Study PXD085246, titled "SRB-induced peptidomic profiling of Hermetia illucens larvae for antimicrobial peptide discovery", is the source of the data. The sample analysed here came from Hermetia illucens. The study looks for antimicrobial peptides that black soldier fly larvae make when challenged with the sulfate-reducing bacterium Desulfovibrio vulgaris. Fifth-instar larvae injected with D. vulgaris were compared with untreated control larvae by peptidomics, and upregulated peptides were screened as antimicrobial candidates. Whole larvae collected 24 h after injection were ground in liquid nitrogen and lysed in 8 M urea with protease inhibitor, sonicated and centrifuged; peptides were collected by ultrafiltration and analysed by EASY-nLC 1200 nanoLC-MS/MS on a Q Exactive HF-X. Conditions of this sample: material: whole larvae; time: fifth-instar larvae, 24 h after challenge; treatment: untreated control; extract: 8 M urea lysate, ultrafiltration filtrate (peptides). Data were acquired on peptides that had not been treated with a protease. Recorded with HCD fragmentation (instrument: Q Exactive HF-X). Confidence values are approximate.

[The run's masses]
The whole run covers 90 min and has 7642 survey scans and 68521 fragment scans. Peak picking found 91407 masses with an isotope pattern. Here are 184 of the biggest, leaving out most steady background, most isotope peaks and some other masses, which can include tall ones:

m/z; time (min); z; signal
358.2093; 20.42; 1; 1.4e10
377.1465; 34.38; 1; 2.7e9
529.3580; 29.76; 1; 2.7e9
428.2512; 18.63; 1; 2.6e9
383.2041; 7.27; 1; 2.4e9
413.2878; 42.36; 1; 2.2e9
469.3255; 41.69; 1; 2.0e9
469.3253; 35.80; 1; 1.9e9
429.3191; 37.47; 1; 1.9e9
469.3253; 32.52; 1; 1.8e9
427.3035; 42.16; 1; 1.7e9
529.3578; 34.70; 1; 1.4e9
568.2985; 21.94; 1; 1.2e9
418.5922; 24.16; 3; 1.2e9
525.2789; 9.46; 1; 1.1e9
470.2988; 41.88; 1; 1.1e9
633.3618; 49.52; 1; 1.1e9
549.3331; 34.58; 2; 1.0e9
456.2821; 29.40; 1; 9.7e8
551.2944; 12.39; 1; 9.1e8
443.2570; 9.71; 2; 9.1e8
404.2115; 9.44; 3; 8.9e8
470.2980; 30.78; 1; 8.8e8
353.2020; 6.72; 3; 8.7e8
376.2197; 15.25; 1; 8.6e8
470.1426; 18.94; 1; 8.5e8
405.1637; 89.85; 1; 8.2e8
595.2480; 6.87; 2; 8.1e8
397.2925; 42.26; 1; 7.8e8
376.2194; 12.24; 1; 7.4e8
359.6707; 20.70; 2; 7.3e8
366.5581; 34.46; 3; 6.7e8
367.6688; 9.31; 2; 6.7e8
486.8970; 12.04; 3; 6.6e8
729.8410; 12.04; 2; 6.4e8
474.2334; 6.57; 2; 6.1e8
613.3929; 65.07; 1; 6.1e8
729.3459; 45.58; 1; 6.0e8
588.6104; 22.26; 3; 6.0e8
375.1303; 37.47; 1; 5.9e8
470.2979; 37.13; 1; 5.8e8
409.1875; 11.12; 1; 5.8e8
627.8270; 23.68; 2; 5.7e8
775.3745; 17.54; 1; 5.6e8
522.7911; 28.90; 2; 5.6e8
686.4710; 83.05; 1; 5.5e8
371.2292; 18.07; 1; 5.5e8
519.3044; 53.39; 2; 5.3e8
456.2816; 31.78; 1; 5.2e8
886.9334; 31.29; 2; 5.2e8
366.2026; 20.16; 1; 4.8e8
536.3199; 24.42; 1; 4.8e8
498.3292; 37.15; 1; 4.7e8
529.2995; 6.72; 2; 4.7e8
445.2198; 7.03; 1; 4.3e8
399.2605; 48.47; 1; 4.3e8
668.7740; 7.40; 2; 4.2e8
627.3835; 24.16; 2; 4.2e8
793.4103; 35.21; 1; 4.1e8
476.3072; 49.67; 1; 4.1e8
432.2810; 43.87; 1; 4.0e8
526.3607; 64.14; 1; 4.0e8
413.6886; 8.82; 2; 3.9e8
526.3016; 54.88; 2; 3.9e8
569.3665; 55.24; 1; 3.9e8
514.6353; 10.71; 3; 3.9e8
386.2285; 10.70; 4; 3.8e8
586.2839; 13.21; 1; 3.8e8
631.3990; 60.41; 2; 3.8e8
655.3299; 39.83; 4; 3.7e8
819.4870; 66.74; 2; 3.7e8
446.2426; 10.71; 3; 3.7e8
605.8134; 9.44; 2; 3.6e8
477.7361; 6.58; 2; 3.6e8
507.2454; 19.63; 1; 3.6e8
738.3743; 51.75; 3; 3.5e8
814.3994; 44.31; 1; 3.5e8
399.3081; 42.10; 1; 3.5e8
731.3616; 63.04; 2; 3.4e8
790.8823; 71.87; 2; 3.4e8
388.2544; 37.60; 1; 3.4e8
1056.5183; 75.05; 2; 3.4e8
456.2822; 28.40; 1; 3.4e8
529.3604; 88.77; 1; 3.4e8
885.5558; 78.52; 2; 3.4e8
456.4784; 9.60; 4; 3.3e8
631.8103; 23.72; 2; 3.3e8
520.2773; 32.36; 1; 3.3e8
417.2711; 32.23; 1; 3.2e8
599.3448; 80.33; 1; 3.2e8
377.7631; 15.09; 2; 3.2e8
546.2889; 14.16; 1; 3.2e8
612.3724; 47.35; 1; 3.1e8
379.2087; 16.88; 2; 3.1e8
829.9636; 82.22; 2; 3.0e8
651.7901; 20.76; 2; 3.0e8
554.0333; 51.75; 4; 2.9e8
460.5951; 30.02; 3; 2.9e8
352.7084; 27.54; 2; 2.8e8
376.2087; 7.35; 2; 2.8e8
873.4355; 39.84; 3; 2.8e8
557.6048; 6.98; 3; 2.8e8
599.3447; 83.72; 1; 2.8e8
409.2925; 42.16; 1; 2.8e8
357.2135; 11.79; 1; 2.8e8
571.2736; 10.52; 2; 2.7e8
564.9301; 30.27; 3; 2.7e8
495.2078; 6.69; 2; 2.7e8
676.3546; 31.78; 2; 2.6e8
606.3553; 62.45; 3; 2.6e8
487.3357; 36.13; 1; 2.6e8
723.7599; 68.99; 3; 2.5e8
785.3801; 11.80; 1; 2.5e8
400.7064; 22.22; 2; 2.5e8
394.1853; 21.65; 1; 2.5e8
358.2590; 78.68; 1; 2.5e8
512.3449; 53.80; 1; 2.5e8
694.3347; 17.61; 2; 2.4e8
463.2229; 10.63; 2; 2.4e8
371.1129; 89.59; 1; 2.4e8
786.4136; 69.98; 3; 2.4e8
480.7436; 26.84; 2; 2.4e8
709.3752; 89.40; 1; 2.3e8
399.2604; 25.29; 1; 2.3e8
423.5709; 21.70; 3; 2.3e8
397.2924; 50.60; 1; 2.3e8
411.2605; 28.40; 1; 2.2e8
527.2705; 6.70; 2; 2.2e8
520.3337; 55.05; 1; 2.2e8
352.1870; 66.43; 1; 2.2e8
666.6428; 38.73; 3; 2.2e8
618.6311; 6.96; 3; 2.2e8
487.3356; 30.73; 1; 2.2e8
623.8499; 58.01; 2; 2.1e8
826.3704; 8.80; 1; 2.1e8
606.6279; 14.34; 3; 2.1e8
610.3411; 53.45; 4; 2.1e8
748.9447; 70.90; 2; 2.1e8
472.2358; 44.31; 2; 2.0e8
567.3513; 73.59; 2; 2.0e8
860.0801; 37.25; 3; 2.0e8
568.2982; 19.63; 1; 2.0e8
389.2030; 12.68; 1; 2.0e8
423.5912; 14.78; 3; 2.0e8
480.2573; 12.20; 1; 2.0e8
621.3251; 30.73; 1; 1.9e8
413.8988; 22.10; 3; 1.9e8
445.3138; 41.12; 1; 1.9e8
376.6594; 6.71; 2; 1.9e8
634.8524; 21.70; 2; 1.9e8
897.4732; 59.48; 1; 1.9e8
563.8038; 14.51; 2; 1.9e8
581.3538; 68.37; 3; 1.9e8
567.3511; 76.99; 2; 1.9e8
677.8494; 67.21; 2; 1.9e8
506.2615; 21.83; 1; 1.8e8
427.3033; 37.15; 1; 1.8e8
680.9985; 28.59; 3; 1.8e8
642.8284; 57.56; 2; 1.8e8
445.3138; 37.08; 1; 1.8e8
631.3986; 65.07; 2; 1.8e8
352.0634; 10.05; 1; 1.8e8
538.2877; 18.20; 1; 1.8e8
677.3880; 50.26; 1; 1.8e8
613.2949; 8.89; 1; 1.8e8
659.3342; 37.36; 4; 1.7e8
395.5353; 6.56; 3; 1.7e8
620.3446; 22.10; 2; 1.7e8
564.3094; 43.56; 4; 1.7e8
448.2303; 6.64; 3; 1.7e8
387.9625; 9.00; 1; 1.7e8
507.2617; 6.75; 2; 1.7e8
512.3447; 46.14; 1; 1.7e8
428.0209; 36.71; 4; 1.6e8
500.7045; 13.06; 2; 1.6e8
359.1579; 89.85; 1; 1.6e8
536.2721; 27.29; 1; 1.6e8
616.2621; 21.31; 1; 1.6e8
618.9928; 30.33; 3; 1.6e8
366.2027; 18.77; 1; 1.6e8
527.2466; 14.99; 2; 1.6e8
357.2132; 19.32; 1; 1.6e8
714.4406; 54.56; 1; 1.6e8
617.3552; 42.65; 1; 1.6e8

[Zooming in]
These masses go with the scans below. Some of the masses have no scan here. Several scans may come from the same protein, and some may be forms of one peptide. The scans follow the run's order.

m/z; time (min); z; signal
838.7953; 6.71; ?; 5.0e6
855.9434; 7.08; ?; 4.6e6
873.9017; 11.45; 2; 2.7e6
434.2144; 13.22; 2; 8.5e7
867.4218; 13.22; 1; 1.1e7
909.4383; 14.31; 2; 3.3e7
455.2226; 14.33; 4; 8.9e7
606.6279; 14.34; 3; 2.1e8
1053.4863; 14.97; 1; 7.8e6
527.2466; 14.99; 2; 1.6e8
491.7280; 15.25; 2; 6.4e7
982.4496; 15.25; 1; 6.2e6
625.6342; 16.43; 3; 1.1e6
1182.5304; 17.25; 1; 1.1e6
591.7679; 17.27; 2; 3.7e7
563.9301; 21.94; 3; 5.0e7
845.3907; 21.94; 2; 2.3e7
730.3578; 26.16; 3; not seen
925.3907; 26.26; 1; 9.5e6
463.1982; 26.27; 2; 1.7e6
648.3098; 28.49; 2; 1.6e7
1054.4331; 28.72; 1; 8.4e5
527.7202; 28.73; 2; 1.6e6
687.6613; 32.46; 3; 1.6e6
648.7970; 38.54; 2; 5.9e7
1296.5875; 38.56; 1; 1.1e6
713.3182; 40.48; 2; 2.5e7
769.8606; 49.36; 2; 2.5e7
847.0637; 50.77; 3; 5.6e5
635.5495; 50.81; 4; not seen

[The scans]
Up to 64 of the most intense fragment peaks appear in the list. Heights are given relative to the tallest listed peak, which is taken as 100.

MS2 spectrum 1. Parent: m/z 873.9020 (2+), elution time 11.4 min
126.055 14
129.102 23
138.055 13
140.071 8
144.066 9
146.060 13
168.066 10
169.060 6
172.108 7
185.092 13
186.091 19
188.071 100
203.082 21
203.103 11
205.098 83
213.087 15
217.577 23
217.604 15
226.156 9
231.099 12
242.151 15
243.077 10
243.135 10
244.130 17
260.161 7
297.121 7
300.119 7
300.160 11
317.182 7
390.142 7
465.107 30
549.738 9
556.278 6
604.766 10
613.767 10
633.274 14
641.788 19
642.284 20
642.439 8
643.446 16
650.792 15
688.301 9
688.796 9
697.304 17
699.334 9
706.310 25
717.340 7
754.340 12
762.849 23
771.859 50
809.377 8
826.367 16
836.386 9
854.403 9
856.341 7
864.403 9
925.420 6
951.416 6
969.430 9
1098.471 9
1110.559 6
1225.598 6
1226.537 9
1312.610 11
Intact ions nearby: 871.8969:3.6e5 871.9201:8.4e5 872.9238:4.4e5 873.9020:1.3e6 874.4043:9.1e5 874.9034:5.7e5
Interpretation: GFETSDGKVHDEQGQL
Estimated probability: 0.99
Could also be: none
Protein: Uncharacterized protein (HERILL_LOCUS6160, A0A7R8UMF6)
Explained peaks:
m/z 205.098: b2
m/z 242.151: y2-H2O
m/z 243.135: y2-NH3
m/z 260.161: y2
m/z 300.160: y3-NH3
m/z 317.182: y3
m/z 556.278: y5-H2O
m/z 762.849: y14-H2O++
m/z 771.859: y14++
m/z 826.367: y7
m/z 836.386: y15-H2O++
m/z 1110.559: y10
m/z 1225.598: y11
m/z 1312.610: y12

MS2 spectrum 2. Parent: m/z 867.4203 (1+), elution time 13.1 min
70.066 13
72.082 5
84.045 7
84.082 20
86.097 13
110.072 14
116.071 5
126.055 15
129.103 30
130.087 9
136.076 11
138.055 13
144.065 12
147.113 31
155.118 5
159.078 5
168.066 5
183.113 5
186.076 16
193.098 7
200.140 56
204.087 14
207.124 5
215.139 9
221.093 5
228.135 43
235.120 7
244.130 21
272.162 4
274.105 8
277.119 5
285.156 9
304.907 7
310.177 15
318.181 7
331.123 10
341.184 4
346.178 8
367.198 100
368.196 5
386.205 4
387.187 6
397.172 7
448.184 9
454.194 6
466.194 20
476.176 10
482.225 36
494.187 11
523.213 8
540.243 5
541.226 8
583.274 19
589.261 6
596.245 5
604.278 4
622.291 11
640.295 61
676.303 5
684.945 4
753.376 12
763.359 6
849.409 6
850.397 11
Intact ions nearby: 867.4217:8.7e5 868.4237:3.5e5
Interpretation: NIGTDGYK
Estimated probability: 0.99
Could also be: none
Protein: Uncharacterized protein (HERILL_LOCUS6160, A0A7R8UMF6)
Explained peaks:
m/z 84.082: imm K-NH3
m/z 86.097: imm L/I
m/z 129.103: y1-H2O
m/z 136.076: imm Y
m/z 147.113: y1
m/z 159.078: int(GT)
m/z 193.098: int(GY-CO)
m/z 200.140: a2
m/z 221.093: int(GY)
m/z 228.135: b2
m/z 272.162: int(IGT)
m/z 274.105: int(GTD)
m/z 285.156: b3
m/z 310.177: y2
m/z 331.123: int(GTDG)
m/z 367.198: y3
m/z 368.196: b4-H2O
m/z 386.205: b4
m/z 387.187: int(IGTD)
m/z 482.225: y4
m/z 540.243: b6-H2O
m/z 541.226: b6-NH3
m/z 583.274: y5
m/z 640.295: y6
m/z 753.376: y7
m/z 849.409: precursor-H2O
m/z 850.397: precursor-NH3

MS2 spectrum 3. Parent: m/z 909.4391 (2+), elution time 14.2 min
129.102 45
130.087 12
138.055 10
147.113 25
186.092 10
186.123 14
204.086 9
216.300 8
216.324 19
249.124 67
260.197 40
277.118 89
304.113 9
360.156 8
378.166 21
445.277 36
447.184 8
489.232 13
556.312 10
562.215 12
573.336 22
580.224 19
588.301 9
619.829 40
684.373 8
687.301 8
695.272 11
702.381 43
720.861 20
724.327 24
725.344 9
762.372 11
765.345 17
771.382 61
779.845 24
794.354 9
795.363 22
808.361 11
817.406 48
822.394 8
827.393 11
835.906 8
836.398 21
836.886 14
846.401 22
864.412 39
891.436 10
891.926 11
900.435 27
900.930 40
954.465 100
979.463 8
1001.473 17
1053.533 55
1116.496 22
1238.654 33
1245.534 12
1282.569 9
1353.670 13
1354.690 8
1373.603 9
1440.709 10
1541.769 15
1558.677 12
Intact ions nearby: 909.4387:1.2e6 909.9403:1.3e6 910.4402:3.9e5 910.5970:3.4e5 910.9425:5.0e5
Interpretation: FETSDGKVHDEQGQLK
Estimated probability: 0.99
Could also be: none
Protein: Uncharacterized protein (HERILL_LOCUS6160, A0A7R8UMF6)
Explained peaks:
m/z 129.102: y1-H2O
m/z 130.087: y1-NH3
m/z 147.113: y1
m/z 186.123: int(GK)
m/z 249.124: a2
m/z 260.197: y2
m/z 277.118: b2
m/z 304.113: int(TSD)
m/z 360.156: b3-H2O
m/z 378.166: b3
m/z 445.277: y4
m/z 447.184: b4-H2O
m/z 556.312: y5-NH3
m/z 562.215: b5-H2O
m/z 573.336: y5
m/z 580.224: b5
m/z 619.829: y11++
m/z 684.373: y6-H2O
m/z 687.301: b12++
m/z 702.381: y6
m/z 720.861: y13++
m/z 762.372: y14-H2O++
m/z 765.345: b7
m/z 771.382: y14++
m/z 779.845: b14++
m/z 817.406: y7
m/z 835.906: y15++
m/z 846.401: b8-H2O
m/z 864.412: b8
m/z 900.435: precursor-H2O++
m/z 900.930: precursor-NH3++
m/z 954.465: y8
m/z 1001.473: b9
m/z 1053.533: y9
m/z 1116.496: b10
m/z 1238.654: y11
m/z 1245.534: b11
m/z 1353.670: y12
m/z 1373.603: b12
m/z 1440.709: y13
m/z 1541.769: y14
m/z 1558.677: b14

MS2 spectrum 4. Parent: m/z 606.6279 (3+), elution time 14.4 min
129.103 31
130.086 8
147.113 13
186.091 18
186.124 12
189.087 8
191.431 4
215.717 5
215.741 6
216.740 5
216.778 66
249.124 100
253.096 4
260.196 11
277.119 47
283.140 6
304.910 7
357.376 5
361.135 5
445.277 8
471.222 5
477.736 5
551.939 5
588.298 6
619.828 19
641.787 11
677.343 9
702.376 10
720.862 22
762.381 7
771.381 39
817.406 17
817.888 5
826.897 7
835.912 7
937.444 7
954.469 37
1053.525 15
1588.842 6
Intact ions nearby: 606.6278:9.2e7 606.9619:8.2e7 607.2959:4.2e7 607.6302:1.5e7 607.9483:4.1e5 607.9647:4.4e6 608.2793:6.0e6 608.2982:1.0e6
Same neutral mass as scan 3, at another charge and at about the same time. Recurring here: scan 3's y6, y7, y8, y9, y11++, y13++, y14++ and y15++.
Interpretation: FETSDGKVHDEQGQLK
Estimated probability: 0.99
Could also be: none
Protein: Uncharacterized protein (HERILL_LOCUS6160, A0A7R8UMF6)
Explained peaks:
m/z 129.103: y1-H2O
m/z 130.086: y1-NH3
m/z 147.113: y1
m/z 186.124: int(GK)
m/z 189.087: int(TS)
m/z 249.124: a2
m/z 253.096: int(HD)
m/z 260.196: y2
m/z 277.119: b2
m/z 361.135: int(TSDG)
m/z 445.277: y4
m/z 477.736: y8++
m/z 619.828: y11++
m/z 677.343: y12++
m/z 702.376: y6
m/z 720.862: y13++
m/z 762.381: y14-H2O++
m/z 771.381: y14++
m/z 817.406: y7
m/z 826.897: y15-H2O++
m/z 835.912: y15++
m/z 937.444: y8-NH3
m/z 954.469: y8
m/z 1053.525: y9

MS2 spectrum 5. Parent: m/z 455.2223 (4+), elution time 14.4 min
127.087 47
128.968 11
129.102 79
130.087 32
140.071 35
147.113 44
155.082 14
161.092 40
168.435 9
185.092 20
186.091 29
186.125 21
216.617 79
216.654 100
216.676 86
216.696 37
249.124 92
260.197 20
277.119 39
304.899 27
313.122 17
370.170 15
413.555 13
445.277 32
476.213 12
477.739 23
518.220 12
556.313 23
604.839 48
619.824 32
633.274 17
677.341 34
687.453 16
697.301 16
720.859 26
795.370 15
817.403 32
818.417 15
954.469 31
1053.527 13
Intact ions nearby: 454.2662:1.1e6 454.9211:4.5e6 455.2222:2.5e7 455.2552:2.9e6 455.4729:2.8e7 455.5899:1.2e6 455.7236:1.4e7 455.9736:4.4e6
Same neutral mass as scan 4, at another charge and at about the same time. Shared peaks include that scan's y4, y7, y8, y8++, y9, y11++, y12++ and y13++.
Interpretation: FETSDGKVHDEQGQLK
Estimated probability: 0.99
Could also be: none
Protein: Uncharacterized protein (HERILL_LOCUS6160, A0A7R8UMF6)
Explained peaks:
m/z 129.102: y1-H2O
m/z 130.087: y1-NH3
m/z 147.113: y1
m/z 249.124: a2
m/z 260.197: y2
m/z 277.119: b2
m/z 413.555: y11+++
m/z 445.277: y4
m/z 477.739: y8++
m/z 556.313: y5-NH3
m/z 619.824: y11++
m/z 677.341: y12++
m/z 720.859: y13++
m/z 817.403: y7
m/z 954.469: y8
m/z 1053.527: y9

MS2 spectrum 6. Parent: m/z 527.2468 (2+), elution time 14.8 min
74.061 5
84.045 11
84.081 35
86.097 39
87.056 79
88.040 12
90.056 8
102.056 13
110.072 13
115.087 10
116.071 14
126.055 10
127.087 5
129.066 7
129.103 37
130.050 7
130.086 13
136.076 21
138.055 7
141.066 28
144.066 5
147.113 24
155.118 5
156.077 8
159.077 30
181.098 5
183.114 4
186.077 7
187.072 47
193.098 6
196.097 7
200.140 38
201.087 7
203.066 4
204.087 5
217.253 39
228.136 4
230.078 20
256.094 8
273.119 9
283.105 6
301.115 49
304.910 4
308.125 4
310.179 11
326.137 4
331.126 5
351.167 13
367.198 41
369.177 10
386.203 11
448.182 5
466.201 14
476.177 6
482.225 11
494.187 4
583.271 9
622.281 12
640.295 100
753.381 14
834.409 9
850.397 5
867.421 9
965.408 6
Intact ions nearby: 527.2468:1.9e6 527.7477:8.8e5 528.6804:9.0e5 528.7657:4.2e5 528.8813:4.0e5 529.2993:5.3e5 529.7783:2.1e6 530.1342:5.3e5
Relative to scan 2, this peptide measures about 186.07 Da heavier. Shared peaks include that scan's y1, y2, y3, y4, y5, y6 and y7.
Interpretation: ADNIGTDGYK
Estimated probability: 0.99
Could also be: none
Protein: Uncharacterized protein (HERILL_LOCUS6160, A0A7R8UMF6)
Explained peaks:
m/z 74.061: imm T
m/z 84.081: imm K-NH3
m/z 86.097: imm L/I
m/z 87.056: imm N
m/z 88.040: imm D
m/z 129.103: y1-H2O
m/z 130.086: y1-NH3
m/z 136.076: imm Y
m/z 147.113: y1
m/z 159.077: a2
m/z 187.072: b2
m/z 200.140: int(NI-CO)
m/z 228.136: int(NI)
m/z 230.078: int(DN)
m/z 273.119: a3
m/z 283.105: b3-H2O
m/z 301.115: b3
m/z 310.179: y2
m/z 331.126: int(GTDG)
m/z 367.198: y3
m/z 386.203: int(NIGT)
m/z 482.225: y4
m/z 583.271: y5
m/z 622.281: y6-H2O
m/z 640.295: y6
m/z 753.381: y7
m/z 850.397: y8-NH3
m/z 867.421: y8

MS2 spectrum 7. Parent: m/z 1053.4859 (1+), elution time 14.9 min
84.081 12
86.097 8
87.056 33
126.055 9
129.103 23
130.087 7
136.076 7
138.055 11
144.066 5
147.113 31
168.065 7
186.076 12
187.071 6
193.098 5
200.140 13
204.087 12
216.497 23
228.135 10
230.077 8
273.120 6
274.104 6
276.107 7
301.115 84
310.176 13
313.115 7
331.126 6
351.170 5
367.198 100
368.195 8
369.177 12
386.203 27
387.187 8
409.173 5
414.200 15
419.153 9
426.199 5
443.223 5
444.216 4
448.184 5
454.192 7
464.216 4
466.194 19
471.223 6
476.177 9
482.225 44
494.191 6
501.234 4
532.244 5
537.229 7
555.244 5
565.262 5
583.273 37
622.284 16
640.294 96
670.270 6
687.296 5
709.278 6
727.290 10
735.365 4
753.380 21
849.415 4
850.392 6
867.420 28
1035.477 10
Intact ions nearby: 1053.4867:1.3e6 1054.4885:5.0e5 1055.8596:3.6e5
The same neutral mass as scan 6, at another charge and at about the same time. Shared peaks include scan 6's y1, y2, y3, y4, y5, y6, y7 and y8.
Interpretation: ADNIGTDGYK
Estimated probability: 0.99
Could also be: none
Protein: Uncharacterized protein (HERILL_LOCUS6160, A0A7R8UMF6)
Explained peaks:
m/z 84.081: imm K-NH3
m/z 86.097: imm L/I
m/z 87.056: imm N
m/z 129.103: y1-H2O
m/z 136.076: imm Y
m/z 147.113: y1
m/z 187.071: b2
m/z 200.140: int(NI-CO)
m/z 228.135: int(NI)
m/z 230.077: int(DN)
m/z 273.120: a3
m/z 274.104: int(GTD)
m/z 301.115: b3
m/z 310.176: y2
m/z 331.126: int(GTDG)
m/z 367.198: y3
m/z 386.203: a4
m/z 387.187: int(IGTD)
m/z 414.200: b4
m/z 443.223: a5
m/z 454.192: b5-NH3
m/z 464.216: y4-H2O
m/z 471.223: b5
m/z 482.225: y4
m/z 555.244: b6-NH3
m/z 565.262: y5-H2O
m/z 583.273: y5
m/z 622.284: y6-H2O
m/z 640.294: y6
m/z 670.270: b7-NH3
m/z 687.296: b7
m/z 727.290: b8-NH3
m/z 735.365: y7-H2O
m/z 753.380: y7
m/z 849.415: y8-H2O
m/z 850.392: y8-NH3
m/z 867.420: y8
m/z 1035.477: precursor-H2O

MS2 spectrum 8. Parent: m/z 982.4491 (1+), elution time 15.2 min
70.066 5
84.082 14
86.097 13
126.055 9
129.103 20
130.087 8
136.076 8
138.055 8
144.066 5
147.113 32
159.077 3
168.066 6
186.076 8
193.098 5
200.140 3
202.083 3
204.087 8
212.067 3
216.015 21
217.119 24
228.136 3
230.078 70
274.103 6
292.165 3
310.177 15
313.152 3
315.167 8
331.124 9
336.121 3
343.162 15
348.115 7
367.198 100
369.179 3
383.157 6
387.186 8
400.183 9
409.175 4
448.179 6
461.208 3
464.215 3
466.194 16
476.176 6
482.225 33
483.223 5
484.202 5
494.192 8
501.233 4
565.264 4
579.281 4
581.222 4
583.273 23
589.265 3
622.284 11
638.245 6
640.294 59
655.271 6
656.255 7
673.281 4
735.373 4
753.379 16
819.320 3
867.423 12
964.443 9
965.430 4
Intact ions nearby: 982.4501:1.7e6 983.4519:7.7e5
Against scan 7, the neutral mass is about 71.04 Da lighter. Recurring here: that scan's y1, y2, y3, y4, y5, y6, y7 and y8. Moved by the same mass: scan 7's b3 to 230.078 (b2 here), b4 to 343.162 (b3 here), b5 to 400.183 (b4 here).
Interpretation: DNIGTDGYK
Estimated probability: 0.99
Could also be: none
Protein: Uncharacterized protein (HERILL_LOCUS6160, A0A7R8UMF6)
Explained peaks:
m/z 84.082: imm K-NH3
m/z 86.097: imm L/I
m/z 129.103: y1-H2O
m/z 136.076: imm Y
m/z 147.113: y1
m/z 159.077: int(GT)
m/z 200.140: int(NI-CO)
m/z 202.083: a2
m/z 228.136: int(NI)
m/z 230.078: b2
m/z 274.103: int(GTD)
m/z 292.165: y2-H2O
m/z 310.177: y2
m/z 315.167: a3
m/z 331.124: int(GTDG)
m/z 336.121: int(DGY)
m/z 343.162: b3
m/z 367.198: y3
m/z 383.157: b4-NH3
m/z 387.186: int(IGTD)
m/z 400.183: b4
m/z 464.215: y4-H2O
m/z 482.225: y4
m/z 483.223: b5-H2O
m/z 484.202: b5-NH3
m/z 501.233: b5
m/z 565.264: y5-H2O
m/z 583.273: y5
m/z 622.284: y6-H2O
m/z 640.294: y6
m/z 655.271: b7-H2O
m/z 656.255: b7-NH3
m/z 673.281: b7
m/z 735.373: y7-H2O
m/z 753.379: y7
m/z 819.320: b8-NH3
m/z 867.423: y8
m/z 964.443: precursor-H2O
m/z 965.430: precursor-NH3

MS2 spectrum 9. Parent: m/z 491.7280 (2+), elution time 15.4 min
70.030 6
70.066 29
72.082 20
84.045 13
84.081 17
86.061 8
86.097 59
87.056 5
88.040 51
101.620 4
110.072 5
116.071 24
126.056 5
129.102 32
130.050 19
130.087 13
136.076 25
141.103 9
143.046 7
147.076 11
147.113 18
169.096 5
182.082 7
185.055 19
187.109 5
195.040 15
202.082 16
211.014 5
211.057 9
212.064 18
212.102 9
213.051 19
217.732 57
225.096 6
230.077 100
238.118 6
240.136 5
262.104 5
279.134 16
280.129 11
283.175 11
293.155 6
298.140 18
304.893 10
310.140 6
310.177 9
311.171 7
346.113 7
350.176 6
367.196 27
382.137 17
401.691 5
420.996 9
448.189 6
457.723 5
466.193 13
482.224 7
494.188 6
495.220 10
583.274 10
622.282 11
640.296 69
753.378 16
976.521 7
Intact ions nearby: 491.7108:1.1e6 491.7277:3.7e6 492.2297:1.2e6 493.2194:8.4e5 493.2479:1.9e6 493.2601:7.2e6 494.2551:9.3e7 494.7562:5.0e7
The same neutral mass as scan 8, at another charge and at about the same time. Recurring here: scan 8's b2, y1, y2, y3, y4, y5, y6 and y7.
Interpretation: DNIGTDGYK
Estimated probability: 0.99
Could also be: none
Protein: Uncharacterized protein (HERILL_LOCUS6160, A0A7R8UMF6)
Explained peaks:
m/z 84.081: imm K-NH3
m/z 86.097: imm L/I
m/z 87.056: imm N
m/z 88.040: a1
m/z 129.102: y1-H2O
m/z 130.087: y1-NH3
m/z 136.076: imm Y
m/z 147.113: y1
m/z 202.082: a2
m/z 212.064: b2-H2O
m/z 213.051: b2-NH3
m/z 230.077: b2
m/z 293.155: y2-NH3
m/z 310.177: y2
m/z 350.176: y3-NH3
m/z 367.196: y3
m/z 482.224: y4
m/z 583.274: y5
m/z 622.282: y6-H2O
m/z 640.296: y6
m/z 753.378: y7

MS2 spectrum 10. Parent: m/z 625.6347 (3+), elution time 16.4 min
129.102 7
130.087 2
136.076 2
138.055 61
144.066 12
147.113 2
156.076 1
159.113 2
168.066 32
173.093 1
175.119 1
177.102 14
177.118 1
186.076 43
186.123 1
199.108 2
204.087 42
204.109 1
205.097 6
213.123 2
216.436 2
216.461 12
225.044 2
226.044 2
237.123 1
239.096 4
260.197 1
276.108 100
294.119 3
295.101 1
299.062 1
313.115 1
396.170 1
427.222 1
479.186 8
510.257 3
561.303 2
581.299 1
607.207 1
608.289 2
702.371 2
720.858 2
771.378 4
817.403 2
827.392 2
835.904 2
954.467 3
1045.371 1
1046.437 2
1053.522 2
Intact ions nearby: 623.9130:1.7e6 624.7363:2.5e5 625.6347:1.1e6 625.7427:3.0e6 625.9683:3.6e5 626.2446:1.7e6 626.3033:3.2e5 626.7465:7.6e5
Compared with scan 3, this peptide measures about 57.02 Da heavier. Shared peaks include that scan's y2, y6, y7, y8, y9, y13++, y14++ and y15++.
Interpretation: GFETSDGKVHDEQGQLK
Estimated probability: 0.90
Could also be: none
Protein: Uncharacterized protein (HERILL_LOCUS6160, A0A7R8UMF6)
Explained peaks:
m/z 129.102: y1-H2O
m/z 130.087: y1-NH3
m/z 147.113: y1
m/z 177.102: a2
m/z 205.097: b2
m/z 260.197: y2
m/z 702.371: y6
m/z 720.858: y13++
m/z 771.378: y14++
m/z 817.403: y7
m/z 827.392: y15-NH3++
m/z 835.904: y15++
m/z 954.467: y8
m/z 1053.522: y9

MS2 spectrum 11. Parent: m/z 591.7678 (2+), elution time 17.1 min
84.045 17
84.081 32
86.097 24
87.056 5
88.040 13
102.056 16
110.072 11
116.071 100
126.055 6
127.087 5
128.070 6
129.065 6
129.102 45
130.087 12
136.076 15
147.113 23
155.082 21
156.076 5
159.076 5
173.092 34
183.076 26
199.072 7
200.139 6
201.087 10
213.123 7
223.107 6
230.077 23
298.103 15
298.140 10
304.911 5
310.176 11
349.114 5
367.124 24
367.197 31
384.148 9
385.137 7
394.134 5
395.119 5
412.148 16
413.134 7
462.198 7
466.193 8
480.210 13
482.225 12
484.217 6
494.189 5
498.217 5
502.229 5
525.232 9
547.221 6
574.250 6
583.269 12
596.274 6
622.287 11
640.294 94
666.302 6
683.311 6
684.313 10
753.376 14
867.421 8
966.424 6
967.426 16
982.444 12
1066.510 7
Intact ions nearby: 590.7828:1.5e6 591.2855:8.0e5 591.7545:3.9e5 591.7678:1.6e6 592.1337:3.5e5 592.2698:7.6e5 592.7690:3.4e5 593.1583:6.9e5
Relative to scan 6, this peptide measures about 129.04 Da heavier. Recurring here: scan 6's y1, y2, y3, y4, y5, y6, y7 and y8.
Interpretation: EADNIGTDGYK
Estimated probability: 0.99
Could also be: none
Protein: Uncharacterized protein (HERILL_LOCUS6160, A0A7R8UMF6)
Explained peaks:
m/z 84.045: imm E-H2O
m/z 84.081: imm K-NH3
m/z 86.097: imm L/I
m/z 87.056: imm N
m/z 88.040: imm D
m/z 102.056: a1
m/z 129.102: y1-H2O
m/z 130.087: y1-NH3
m/z 136.076: imm Y
m/z 147.113: y1
m/z 159.076: int(GT)
m/z 173.092: a2
m/z 183.076: b2-H2O
m/z 201.087: b2
m/z 230.077: int(DN)
m/z 298.103: b3-H2O
m/z 310.176: y2
m/z 367.197: y3
m/z 412.148: b4-H2O
m/z 413.134: b4-NH3
m/z 482.225: y4
m/z 525.232: b5-H2O
m/z 583.269: y5
m/z 622.287: y6-H2O
m/z 640.294: y6
m/z 753.376: y7
m/z 867.421: y8
m/z 982.444: y9

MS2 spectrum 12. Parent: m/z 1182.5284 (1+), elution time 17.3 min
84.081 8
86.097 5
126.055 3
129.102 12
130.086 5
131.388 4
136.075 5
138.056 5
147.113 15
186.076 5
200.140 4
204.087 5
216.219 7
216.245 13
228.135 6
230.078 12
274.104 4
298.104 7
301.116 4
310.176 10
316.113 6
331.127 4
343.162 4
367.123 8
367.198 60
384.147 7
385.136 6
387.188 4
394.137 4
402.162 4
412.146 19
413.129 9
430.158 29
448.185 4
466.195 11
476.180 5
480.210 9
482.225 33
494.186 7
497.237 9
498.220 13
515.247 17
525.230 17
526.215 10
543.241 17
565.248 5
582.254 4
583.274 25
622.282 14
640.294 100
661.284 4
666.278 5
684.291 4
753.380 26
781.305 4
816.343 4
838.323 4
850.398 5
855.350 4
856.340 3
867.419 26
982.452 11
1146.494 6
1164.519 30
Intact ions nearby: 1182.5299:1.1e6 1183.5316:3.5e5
Same neutral mass as scan 11, in a different charge state and at about the same time. Shared peaks include that scan's y2, y3, y4, y5, y6, y7, y8 and y9.
Interpretation: EADNIGTDGYK
Estimated probability: 0.99
Could also be: none
Protein: Uncharacterized protein (HERILL_LOCUS6160, A0A7R8UMF6)
Explained peaks:
m/z 84.081: imm K-NH3
m/z 86.097: imm L/I
m/z 129.102: y1-H2O
m/z 136.075: imm Y
m/z 147.113: y1
m/z 200.140: int(NI-CO)
m/z 228.135: int(NI)
m/z 230.078: int(DN)
m/z 274.104: int(GTD)
m/z 301.116: int(ADN)
m/z 310.176: y2
m/z 316.113: b3
m/z 331.127: int(GTDG)
m/z 343.162: int(DNI)
m/z 367.198: y3
m/z 387.188: int(IGTD)
m/z 402.162: a4
m/z 430.158: b4
m/z 482.225: y4
m/z 515.247: a5
m/z 525.230: b5-H2O
m/z 526.215: b5-NH3
m/z 543.241: b5
m/z 582.254: b6-H2O
m/z 583.274: y5
m/z 622.282: y6-H2O
m/z 640.294: y6
m/z 684.291: b7-NH3
m/z 753.380: y7
m/z 816.343: b8
m/z 850.398: y8-NH3
m/z 855.350: b9-H2O
m/z 856.340: b9-NH3
m/z 867.419: y8
m/z 982.452: y9
m/z 1164.519: precursor-H2O

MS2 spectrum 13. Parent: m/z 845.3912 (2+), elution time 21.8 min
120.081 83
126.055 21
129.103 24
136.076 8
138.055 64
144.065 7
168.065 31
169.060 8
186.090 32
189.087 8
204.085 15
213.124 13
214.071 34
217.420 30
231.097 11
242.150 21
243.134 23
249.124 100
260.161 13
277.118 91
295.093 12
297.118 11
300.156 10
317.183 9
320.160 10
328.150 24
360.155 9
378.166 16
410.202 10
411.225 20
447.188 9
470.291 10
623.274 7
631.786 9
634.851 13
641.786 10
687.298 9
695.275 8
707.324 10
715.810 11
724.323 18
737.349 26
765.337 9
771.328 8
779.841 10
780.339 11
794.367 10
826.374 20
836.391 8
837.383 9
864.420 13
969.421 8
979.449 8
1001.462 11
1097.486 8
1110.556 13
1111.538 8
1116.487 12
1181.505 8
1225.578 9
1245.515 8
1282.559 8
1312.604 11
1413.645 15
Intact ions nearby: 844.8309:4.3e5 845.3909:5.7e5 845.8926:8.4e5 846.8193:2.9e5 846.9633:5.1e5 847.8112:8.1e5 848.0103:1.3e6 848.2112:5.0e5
Relative to scan 1, this peptide measures about 57.02 Da lighter. Shared peaks include scan 1's y2, y3, y7, y10, y11 and y12.
Interpretation: FETSDGKVHDEQGQL
Estimated probability: 0.99
Could also be: none
Protein: Uncharacterized protein (HERILL_LOCUS6160, A0A7R8UMF6)
Explained peaks:
m/z 120.081: imm F
m/z 189.087: int(TS)
m/z 231.097: int(ET)
m/z 242.150: y2-H2O
m/z 243.134: y2-NH3
m/z 249.124: a2
m/z 260.161: y2
m/z 277.118: b2
m/z 300.156: y3-NH3
m/z 317.183: y3
m/z 360.155: b3-H2O
m/z 378.166: b3
m/z 447.188: b4-H2O
m/z 623.274: b11++
m/z 687.298: b12++
m/z 707.324: y13++
m/z 715.810: b13++
m/z 737.349: a7
m/z 765.337: b7
m/z 771.328: b14-NH3++
m/z 779.841: b14++
m/z 780.339: b14++ M+1
m/z 826.374: y7
m/z 836.391: precursor-H2O++
m/z 864.420: b8
m/z 1001.462: b9
m/z 1110.556: y10
m/z 1116.487: b10
m/z 1225.578: y11
m/z 1245.515: b11
m/z 1312.604: y12
m/z 1413.645: y13

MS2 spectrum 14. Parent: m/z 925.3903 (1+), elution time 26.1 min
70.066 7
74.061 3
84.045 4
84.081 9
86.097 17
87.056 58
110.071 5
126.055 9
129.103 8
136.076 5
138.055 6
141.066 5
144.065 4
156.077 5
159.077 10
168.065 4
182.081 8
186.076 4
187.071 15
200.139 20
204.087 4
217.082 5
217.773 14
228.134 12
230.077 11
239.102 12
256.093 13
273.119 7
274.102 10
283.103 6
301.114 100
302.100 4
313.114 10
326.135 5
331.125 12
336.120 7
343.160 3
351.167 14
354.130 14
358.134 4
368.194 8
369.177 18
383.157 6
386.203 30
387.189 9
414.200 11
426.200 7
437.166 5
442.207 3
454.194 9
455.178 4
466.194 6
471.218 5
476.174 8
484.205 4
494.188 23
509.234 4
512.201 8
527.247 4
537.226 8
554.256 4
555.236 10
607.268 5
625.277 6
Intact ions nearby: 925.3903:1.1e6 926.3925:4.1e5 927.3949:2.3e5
Relative to scan 7, the neutral mass is about 128.10 Da lighter. The peaks in common include that scan's b2, b3, b4 and b5. Moved by the same mass: scan 7's y2 to 182.081 (y1 here), y3 to 239.102 (y2 here), y4 to 354.130 (y3 here), y5 to 455.178 (y4 here), y6 to 512.201 (y5 here).
Interpretation: ADNIGTDGY
Estimated probability: 0.99
Could also be: none
Protein: Uncharacterized protein (HERILL_LOCUS6160, A0A7R8UMF6)
Explained peaks:
m/z 74.061: imm T
m/z 86.097: imm L/I
m/z 87.056: imm N
m/z 136.076: imm Y
m/z 159.077: a2
m/z 182.081: y1
m/z 187.071: b2
m/z 200.139: int(NI-CO)
m/z 217.082: int(TD)
m/z 228.134: int(NI)
m/z 230.077: int(DN)
m/z 239.102: y2
m/z 256.093: int(GTD-H2O)
m/z 273.119: a3
m/z 274.102: int(GTD)
m/z 301.114: b3
m/z 331.125: int(GTDG)
m/z 336.120: y3-H2O
m/z 343.160: int(DNI)
m/z 354.130: y3
m/z 386.203: a4
m/z 387.189: int(IGTD)
m/z 414.200: b4
m/z 437.166: y4-H2O
m/z 454.194: b5-NH3
m/z 455.178: y4
m/z 471.218: b5
m/z 494.188: y5-H2O
m/z 512.201: y5
m/z 554.256: b6-H2O
m/z 555.236: b6-NH3
m/z 607.268: y6-H2O
m/z 625.277: y6

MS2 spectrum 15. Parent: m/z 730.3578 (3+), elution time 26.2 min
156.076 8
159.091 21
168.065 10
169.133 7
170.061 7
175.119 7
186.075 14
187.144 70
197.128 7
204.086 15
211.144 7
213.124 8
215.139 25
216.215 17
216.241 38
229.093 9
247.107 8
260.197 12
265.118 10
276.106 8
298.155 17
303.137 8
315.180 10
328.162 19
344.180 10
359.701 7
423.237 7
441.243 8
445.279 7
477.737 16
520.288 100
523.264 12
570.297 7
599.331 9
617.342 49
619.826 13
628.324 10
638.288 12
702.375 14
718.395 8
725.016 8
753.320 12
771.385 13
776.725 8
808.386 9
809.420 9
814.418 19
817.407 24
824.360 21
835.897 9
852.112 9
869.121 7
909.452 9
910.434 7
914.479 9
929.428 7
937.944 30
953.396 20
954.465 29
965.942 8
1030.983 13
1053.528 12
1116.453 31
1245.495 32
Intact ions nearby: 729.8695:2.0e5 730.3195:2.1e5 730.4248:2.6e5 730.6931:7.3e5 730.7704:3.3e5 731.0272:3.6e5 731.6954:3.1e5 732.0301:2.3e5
Against scan 10, this peptide measures about 314.17 Da heavier. The peaks in common include scan 10's y2, y6, y7, y8, y9, y14++ and y15++.
Interpretation: KWGFETSDGKVHDEQGQLK
Estimated probability: 0.99
Could also be: none
Protein: Uncharacterized protein (HERILL_LOCUS6160, A0A7R8UMF6)
Explained peaks:
m/z 159.091: imm W
m/z 260.197: y2
m/z 298.155: b2-NH3
m/z 315.180: b2
m/z 445.279: y4
m/z 477.737: y8++
m/z 619.826: y11++
m/z 702.375: y6
m/z 771.385: y14++
m/z 817.407: y7
m/z 835.897: y15++
m/z 909.452: y16++
m/z 929.428: y17-NH3++
m/z 937.944: y17++
m/z 954.465: y8
m/z 1030.983: y18++
m/z 1053.528: y9

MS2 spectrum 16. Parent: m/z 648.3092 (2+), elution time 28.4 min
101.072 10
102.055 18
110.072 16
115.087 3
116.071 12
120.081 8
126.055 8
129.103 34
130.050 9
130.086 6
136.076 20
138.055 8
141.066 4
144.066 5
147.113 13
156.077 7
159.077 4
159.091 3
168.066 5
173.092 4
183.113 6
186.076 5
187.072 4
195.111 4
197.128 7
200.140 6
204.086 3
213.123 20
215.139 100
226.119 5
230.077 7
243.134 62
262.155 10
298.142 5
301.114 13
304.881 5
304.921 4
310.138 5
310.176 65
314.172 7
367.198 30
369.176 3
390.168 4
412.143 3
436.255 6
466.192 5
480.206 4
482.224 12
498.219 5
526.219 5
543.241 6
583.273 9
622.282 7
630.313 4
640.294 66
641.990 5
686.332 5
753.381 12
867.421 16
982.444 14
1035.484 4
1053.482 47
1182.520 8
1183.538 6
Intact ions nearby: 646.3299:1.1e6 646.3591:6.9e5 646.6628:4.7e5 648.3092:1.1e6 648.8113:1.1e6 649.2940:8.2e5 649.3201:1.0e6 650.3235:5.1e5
Against scan 12, the neutral mass is about 113.08 Da heavier. Shared peaks include scan 12's y2, y3, y4, y5, y6, y7, y8 and y9. Shifted by that mass: that scan's b4 to 543.241 (b5 here).
Interpretation: LEADNIGTDGYK
Estimated probability: 0.99
Could also be: none
Protein: Uncharacterized protein (HERILL_LOCUS6160, A0A7R8UMF6)
Explained peaks:
m/z 102.055: imm E
m/z 129.103: y1-H2O
m/z 130.086: y1-NH3
m/z 136.076: imm Y
m/z 141.066: int(GT-H2O)
m/z 147.113: y1
m/z 159.077: int(GT)
m/z 187.072: int(AD)
m/z 215.139: a2
m/z 230.077: int(DN)
m/z 243.134: b2
m/z 301.114: int(ADN)
m/z 310.176: y2
m/z 314.172: b3
m/z 367.198: y3
m/z 482.224: y4
m/z 526.219: b5-NH3
m/z 543.241: b5
m/z 583.273: y5
m/z 622.282: y6-H2O
m/z 640.294: y6
m/z 753.381: y7
m/z 867.421: y8
m/z 982.444: y9
m/z 1035.484: y10-H2O
m/z 1053.482: y10
m/z 1182.520: y11

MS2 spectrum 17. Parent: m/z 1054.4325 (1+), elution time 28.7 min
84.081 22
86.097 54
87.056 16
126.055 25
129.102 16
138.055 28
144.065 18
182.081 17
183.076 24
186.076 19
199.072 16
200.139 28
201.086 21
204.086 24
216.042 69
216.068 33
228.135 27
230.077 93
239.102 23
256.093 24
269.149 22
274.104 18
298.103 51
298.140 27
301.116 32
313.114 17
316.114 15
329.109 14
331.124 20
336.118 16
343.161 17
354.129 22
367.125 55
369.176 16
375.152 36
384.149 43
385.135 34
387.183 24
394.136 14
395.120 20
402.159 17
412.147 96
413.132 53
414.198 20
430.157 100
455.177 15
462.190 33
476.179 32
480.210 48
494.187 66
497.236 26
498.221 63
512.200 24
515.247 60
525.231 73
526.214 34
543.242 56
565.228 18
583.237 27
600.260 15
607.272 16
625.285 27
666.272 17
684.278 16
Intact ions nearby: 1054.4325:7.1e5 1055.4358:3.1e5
Compared with scan 11, the neutral mass is about 128.10 Da lighter. Shared peaks include scan 11's b2. Moved by the same mass: that scan's y2 to 182.081 (y1 here), y3 to 239.102 (y2 here), y4 to 354.129 (y3 here), y5 to 455.177 (y4 here), y6 to 512.200 (y5 here).
Interpretation: EADNIGTDGY
Estimated probability: 0.99
Could also be: none
Protein: Uncharacterized protein (HERILL_LOCUS6160, A0A7R8UMF6)
Explained peaks:
m/z 86.097: imm L/I
m/z 87.056: imm N
m/z 182.081: y1
m/z 201.086: b2
m/z 239.102: y2
m/z 256.093: int(GTD-H2O)
m/z 274.104: int(GTD)
m/z 301.116: int(ADN)
m/z 316.114: b3
m/z 331.124: int(GTDG)
m/z 336.118: y3-H2O
m/z 343.161: int(DNI)
m/z 354.129: y3
m/z 402.159: a4
m/z 414.198: int(ADNI)
m/z 430.157: b4
m/z 455.177: y4
m/z 494.187: y5-H2O
m/z 512.200: y5
m/z 515.247: a5
m/z 525.231: b5-H2O
m/z 526.214: b5-NH3
m/z 543.242: b5
m/z 583.237: b6-NH3
m/z 600.260: b6
m/z 607.272: y6-H2O
m/z 625.285: y6
m/z 684.278: b7-NH3

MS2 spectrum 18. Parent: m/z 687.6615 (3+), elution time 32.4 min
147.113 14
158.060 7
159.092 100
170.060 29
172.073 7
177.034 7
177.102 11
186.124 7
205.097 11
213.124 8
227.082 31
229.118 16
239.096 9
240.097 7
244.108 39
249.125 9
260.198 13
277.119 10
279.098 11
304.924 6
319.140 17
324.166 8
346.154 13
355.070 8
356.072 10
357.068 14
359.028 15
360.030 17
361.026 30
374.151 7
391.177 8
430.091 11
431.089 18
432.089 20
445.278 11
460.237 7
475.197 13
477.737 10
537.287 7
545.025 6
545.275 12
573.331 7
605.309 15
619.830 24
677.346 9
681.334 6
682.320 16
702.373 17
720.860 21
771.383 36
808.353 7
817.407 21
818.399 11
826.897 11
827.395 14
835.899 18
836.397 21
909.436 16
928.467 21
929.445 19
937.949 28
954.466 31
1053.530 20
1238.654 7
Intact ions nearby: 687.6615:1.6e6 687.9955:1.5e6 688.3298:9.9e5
Relative to scan 15, the neutral mass is about 128.09 Da lighter. The peaks in common include that scan's y8, y8++, y9, y11++, y14++, y15++, y16++ and y17++.
Interpretation: WGFETSDGKVHDEQGQLK
Estimated probability: 0.99
Could also be: none
Protein: Uncharacterized protein (HERILL_LOCUS6160, A0A7R8UMF6)
Explained peaks:
m/z 147.113: y1
m/z 159.092: imm W
m/z 177.102: int(GF-CO)
m/z 186.124: int(GK)
m/z 205.097: int(GF)
m/z 244.108: b2
m/z 249.125: int(FE-CO)
m/z 260.198: y2
m/z 277.119: int(FE)
m/z 391.177: b3
m/z 445.278: y4
m/z 477.737: y8++
m/z 573.331: y5
m/z 619.830: y11++
m/z 677.346: y12++
m/z 702.373: y6
m/z 720.860: y13++
m/z 771.383: y14++
m/z 817.407: y7
m/z 826.897: y15-H2O++
m/z 827.395: y15-NH3++
m/z 835.899: y15++
m/z 836.397: y15++ M+1
m/z 909.436: y16++
m/z 929.445: y17-NH3++
m/z 937.949: y17++
m/z 954.466: y8
m/z 1053.530: y9
m/z 1238.654: y11

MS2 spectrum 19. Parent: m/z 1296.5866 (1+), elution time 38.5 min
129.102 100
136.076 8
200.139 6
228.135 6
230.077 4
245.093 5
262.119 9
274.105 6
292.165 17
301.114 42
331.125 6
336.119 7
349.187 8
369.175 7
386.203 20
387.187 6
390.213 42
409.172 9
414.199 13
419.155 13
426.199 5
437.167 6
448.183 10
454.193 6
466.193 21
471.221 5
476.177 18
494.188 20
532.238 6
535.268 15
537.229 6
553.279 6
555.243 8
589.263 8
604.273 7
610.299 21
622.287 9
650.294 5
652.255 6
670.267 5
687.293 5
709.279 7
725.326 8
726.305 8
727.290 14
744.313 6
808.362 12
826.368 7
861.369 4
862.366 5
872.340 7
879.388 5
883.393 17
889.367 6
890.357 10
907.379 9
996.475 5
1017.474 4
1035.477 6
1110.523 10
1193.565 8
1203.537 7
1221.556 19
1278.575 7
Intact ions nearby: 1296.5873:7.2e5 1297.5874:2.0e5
Relative to scan 6, the neutral mass is about 243.10 Da heavier. Shared peaks include scan 6's b3. Shifted by that mass: scan 6's y1 to 390.213 (y3 here), y2 to 553.279 (y4 here), y3 to 610.299 (y5 here), y4 to 725.326 (y6 here), y5 to 826.368 (y7 here).
Interpretation: ADNIGTDGYKWG
Estimated probability: 0.99
Could also be: none
Protein: Uncharacterized protein (HERILL_LOCUS6160, A0A7R8UMF6)
Explained peaks:
m/z 136.076: imm Y
m/z 200.139: int(NI-CO)
m/z 228.135: int(NI)
m/z 230.077: int(DN)
m/z 262.119: y2
m/z 274.105: int(GTD)
m/z 292.165: int(YK)
m/z 301.114: b3
m/z 331.125: int(GTDG)
m/z 336.119: int(DGY)
m/z 349.187: int(GYK)
m/z 386.203: a4
m/z 387.187: int(IGTD)
m/z 390.213: y3
m/z 414.199: b4
m/z 437.167: int(TDGY)
m/z 471.221: b5
m/z 535.268: y4-H2O
m/z 553.279: y4
m/z 555.243: b6-NH3
m/z 610.299: y5
m/z 670.267: b7-NH3
m/z 687.293: b7
m/z 725.326: y6
m/z 726.305: b8-H2O
m/z 727.290: b8-NH3
m/z 744.313: b8
m/z 808.362: y7-H2O
m/z 826.368: y7
m/z 879.388: a9
m/z 883.393: y8
m/z 889.367: b9-H2O
m/z 890.357: b9-NH3
m/z 907.379: b9
m/z 996.475: y9
m/z 1017.474: b10-H2O
m/z 1035.477: b10
m/z 1110.523: y10
m/z 1193.565: a11
m/z 1203.537: b11-H2O
m/z 1221.556: b11
m/z 1278.575: precursor-H2O

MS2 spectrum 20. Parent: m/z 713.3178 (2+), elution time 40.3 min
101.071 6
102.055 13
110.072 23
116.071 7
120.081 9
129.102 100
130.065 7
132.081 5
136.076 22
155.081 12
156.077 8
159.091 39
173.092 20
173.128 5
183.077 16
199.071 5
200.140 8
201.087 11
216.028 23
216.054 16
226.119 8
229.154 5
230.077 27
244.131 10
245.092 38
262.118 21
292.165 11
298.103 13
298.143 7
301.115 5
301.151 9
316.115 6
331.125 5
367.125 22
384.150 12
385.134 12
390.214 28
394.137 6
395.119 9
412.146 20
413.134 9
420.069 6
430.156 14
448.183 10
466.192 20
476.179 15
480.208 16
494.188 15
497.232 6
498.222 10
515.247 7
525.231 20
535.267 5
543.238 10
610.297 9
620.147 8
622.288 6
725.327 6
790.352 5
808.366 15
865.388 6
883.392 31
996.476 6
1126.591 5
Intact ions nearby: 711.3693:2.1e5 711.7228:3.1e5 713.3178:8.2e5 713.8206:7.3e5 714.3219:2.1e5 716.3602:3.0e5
Compared with scan 19, this peptide measures about 129.04 Da heavier. Recurring here: scan 19's y2, y3, y5, y6, y8 and y9. Shifted by that mass: that scan's b3 to 430.156 (b4 here), b4 to 543.238 (b5 here).
Interpretation: EADNIGTDGYKWG
Estimated probability: 0.99
Could also be: none
Protein: Uncharacterized protein (HERILL_LOCUS6160, A0A7R8UMF6)
Explained peaks:
m/z 102.055: a1
m/z 136.076: imm Y
m/z 159.091: imm W
m/z 173.092: a2
m/z 183.077: b2-H2O
m/z 201.087: b2
m/z 262.118: y2
m/z 298.103: b3-H2O
m/z 301.115: int(ADN)
m/z 316.115: b3
m/z 331.125: int(GTDG)
m/z 390.214: y3
m/z 412.146: b4-H2O
m/z 413.134: b4-NH3
m/z 430.156: b4
m/z 515.247: a5
m/z 525.231: b5-H2O
m/z 535.267: y4-H2O
m/z 543.238: b5
m/z 610.297: y5
m/z 725.327: y6
m/z 808.366: y7-H2O
m/z 865.388: y8-H2O
m/z 883.392: y8
m/z 996.476: y9

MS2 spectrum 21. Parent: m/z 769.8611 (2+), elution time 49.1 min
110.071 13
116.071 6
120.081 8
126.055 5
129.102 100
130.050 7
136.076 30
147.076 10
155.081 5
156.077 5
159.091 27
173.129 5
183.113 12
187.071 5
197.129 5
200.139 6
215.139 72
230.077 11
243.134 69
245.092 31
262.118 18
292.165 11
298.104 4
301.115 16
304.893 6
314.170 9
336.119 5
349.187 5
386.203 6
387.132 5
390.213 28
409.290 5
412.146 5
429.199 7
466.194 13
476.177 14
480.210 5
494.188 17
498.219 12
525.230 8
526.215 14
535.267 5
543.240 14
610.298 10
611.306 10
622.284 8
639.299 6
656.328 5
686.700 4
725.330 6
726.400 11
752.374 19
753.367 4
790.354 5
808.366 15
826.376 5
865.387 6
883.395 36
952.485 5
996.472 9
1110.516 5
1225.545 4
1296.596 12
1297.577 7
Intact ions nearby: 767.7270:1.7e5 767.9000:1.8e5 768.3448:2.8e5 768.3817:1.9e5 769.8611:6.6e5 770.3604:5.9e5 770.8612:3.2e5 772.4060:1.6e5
Relative to scan 20, this peptide measures about 113.09 Da heavier. The peaks in common include that scan's y2, y3, y5, y6, y8 and y9. Moved by the same mass: scan 20's b2 to 314.170 (b3 here), b3 to 429.199 (b4 here), b4 to 543.240 (b5 here), b5 to 656.328 (b6 here).
Interpretation: LEADNIGTDGYKWG
Estimated probability: 0.99
Could also be: none
Protein: Uncharacterized protein (HERILL_LOCUS6160, A0A7R8UMF6)
Explained peaks:
m/z 136.076: imm Y
m/z 159.091: imm W
m/z 187.071: int(AD)
m/z 215.139: a2
m/z 230.077: int(DN)
m/z 243.134: b2
m/z 262.118: y2
m/z 292.165: int(YK)
m/z 301.115: int(ADN)
m/z 314.170: b3
m/z 336.119: int(DGY)
m/z 349.187: int(GYK)
m/z 386.203: int(NIGT)
m/z 390.213: y3
m/z 429.199: b4
m/z 525.230: b5-H2O
m/z 526.215: b5-NH3
m/z 535.267: y4-H2O
m/z 543.240: b5
m/z 610.298: y5
m/z 639.299: b12++
m/z 656.328: b6
m/z 725.330: y6
m/z 808.366: y7-H2O
m/z 826.376: y7
m/z 865.387: y8-H2O
m/z 883.395: y8
m/z 996.472: y9
m/z 1110.516: y10
m/z 1225.545: y11
m/z 1296.596: y12

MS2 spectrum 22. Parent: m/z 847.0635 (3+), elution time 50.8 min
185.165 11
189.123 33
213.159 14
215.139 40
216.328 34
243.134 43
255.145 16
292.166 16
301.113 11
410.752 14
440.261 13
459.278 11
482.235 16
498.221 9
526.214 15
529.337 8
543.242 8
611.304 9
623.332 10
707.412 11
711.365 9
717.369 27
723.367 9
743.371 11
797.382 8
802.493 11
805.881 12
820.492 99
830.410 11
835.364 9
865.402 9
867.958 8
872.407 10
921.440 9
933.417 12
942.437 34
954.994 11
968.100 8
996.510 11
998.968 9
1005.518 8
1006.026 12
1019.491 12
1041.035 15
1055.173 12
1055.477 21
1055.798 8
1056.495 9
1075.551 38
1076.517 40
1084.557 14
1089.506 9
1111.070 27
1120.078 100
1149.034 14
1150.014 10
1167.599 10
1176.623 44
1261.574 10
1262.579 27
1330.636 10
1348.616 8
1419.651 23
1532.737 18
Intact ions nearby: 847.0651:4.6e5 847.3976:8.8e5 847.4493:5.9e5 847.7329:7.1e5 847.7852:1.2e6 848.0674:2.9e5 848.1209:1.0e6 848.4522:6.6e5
Compared with scan 21, this peptide measures about 1000.46 Da heavier. The peaks in common include that scan's b2 and b5. Moved by the same mass: scan 21's y2 to 1262.579 (y11 here).
Interpretation: LEADNIGTDGYKWGFETSDGKVH
Estimated probability: 0.99
Could also be: none
Protein: Uncharacterized protein (HERILL_LOCUS6160, A0A7R8UMF6)
Explained peaks:
m/z 215.139: a2
m/z 243.134: b2
m/z 255.145: y2
m/z 301.113: int(ADN)
m/z 440.261: y4
m/z 526.214: b5-NH3
m/z 543.242: b5
m/z 743.371: y7
m/z 797.382: b8-NH3
m/z 805.881: y14++
m/z 872.407: y8
m/z 933.417: y17-H2O++
m/z 942.437: y17++
m/z 998.968: y18++
m/z 1019.491: y9
m/z 1076.517: y10
m/z 1149.034: y21++
m/z 1262.579: y11

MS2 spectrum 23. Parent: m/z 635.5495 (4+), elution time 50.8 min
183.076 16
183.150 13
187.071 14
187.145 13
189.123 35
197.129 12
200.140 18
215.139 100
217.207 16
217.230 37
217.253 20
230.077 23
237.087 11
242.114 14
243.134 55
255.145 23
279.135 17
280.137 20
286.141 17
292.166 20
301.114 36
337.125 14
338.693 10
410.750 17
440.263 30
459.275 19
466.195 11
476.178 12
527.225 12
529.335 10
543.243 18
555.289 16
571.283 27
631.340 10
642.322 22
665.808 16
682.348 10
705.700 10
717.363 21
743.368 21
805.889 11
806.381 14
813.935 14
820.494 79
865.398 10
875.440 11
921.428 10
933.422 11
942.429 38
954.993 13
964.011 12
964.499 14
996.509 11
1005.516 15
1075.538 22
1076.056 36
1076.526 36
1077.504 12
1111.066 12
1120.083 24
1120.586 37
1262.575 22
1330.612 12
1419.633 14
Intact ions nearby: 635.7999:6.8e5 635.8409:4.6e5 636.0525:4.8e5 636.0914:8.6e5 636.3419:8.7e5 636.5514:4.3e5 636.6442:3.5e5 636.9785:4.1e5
Same neutral mass as scan 22, in a different charge state and at about the same time. The peaks in common include that scan's b2, b5, y2, y4, y7, y11, y14++ and y17++.
Interpretation: LEADNIGTDGYKWGFETSDGKVH
Estimated probability: 0.90
Could also be: none
Protein: Uncharacterized protein (HERILL_LOCUS6160, A0A7R8UMF6)
Explained peaks:
m/z 215.139: a2
m/z 243.134: b2
m/z 255.145: y2
m/z 301.114: int(ADN)
m/z 440.263: y4
m/z 543.243: b5
m/z 555.289: y5
m/z 642.322: y6
m/z 743.368: y7
m/z 805.889: y14++
m/z 933.422: y17-H2O++
m/z 942.429: y17++
m/z 1262.575: y11

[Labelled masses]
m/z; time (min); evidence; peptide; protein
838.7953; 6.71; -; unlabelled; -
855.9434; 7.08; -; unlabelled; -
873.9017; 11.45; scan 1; GFETSDGKVHDEQGQL; Uncharacterized protein (A0A7R8UMF6)
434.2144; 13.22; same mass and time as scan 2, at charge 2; NIGTDGYK; Uncharacterized protein (A0A7R8UMF6)
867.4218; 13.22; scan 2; NIGTDGYK; Uncharacterized protein (A0A7R8UMF6)
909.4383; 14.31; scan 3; FETSDGKVHDEQGQLK; Uncharacterized protein (A0A7R8UMF6)
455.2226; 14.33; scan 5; FETSDGKVHDEQGQLK; Uncharacterized protein (A0A7R8UMF6)
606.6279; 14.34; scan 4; FETSDGKVHDEQGQLK; Uncharacterized protein (A0A7R8UMF6)
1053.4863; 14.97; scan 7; ADNIGTDGYK; Uncharacterized protein (A0A7R8UMF6)
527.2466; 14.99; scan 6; ADNIGTDGYK; Uncharacterized protein (A0A7R8UMF6)
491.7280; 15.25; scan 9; DNIGTDGYK; Uncharacterized protein (A0A7R8UMF6)
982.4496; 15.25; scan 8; DNIGTDGYK; Uncharacterized protein (A0A7R8UMF6)
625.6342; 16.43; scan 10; GFETSDGKVHDEQGQLK; Uncharacterized protein (A0A7R8UMF6)
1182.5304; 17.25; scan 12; EADNIGTDGYK; Uncharacterized protein (A0A7R8UMF6)
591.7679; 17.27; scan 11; EADNIGTDGYK; Uncharacterized protein (A0A7R8UMF6)
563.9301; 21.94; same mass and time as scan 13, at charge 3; FETSDGKVHDEQGQL; Uncharacterized protein (A0A7R8UMF6)
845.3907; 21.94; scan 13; FETSDGKVHDEQGQL; Uncharacterized protein (A0A7R8UMF6)
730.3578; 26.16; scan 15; KWGFETSDGKVHDEQGQLK; Uncharacterized protein (A0A7R8UMF6)
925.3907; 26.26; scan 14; ADNIGTDGY; Uncharacterized protein (A0A7R8UMF6)
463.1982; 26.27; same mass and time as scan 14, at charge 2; ADNIGTDGY; Uncharacterized protein (A0A7R8UMF6)
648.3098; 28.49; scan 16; LEADNIGTDGYK; Uncharacterized protein (A0A7R8UMF6)
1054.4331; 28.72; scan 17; EADNIGTDGY; Uncharacterized protein (A0A7R8UMF6)
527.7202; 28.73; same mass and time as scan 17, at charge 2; EADNIGTDGY; Uncharacterized protein (A0A7R8UMF6)
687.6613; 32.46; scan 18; WGFETSDGKVHDEQGQLK; Uncharacterized protein (A0A7R8UMF6)
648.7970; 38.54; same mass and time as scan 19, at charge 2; ADNIGTDGYKWG; Uncharacterized protein (A0A7R8UMF6)
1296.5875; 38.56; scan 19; ADNIGTDGYKWG; Uncharacterized protein (A0A7R8UMF6)
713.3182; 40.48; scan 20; EADNIGTDGYKWG; Uncharacterized protein (A0A7R8UMF6)
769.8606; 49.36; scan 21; LEADNIGTDGYKWG; Uncharacterized protein (A0A7R8UMF6)
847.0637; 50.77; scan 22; LEADNIGTDGYKWGFETSDGKVH; Uncharacterized protein (A0A7R8UMF6)
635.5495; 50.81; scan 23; LEADNIGTDGYKWGFETSDGKVH; Uncharacterized protein (A0A7R8UMF6)

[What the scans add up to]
- Scans 1, 2, 3, 4, 5, 6, 7, 8, 9, 10, 11, 12, 13, 14, 15, 16, 17, 18, 19, 20, 21, 22 and 23: 17 peptides of Uncharacterized protein (HERILL_LOCUS6160, A0A7R8UMF6). These scans cover residues 30-59 of its 104 residues.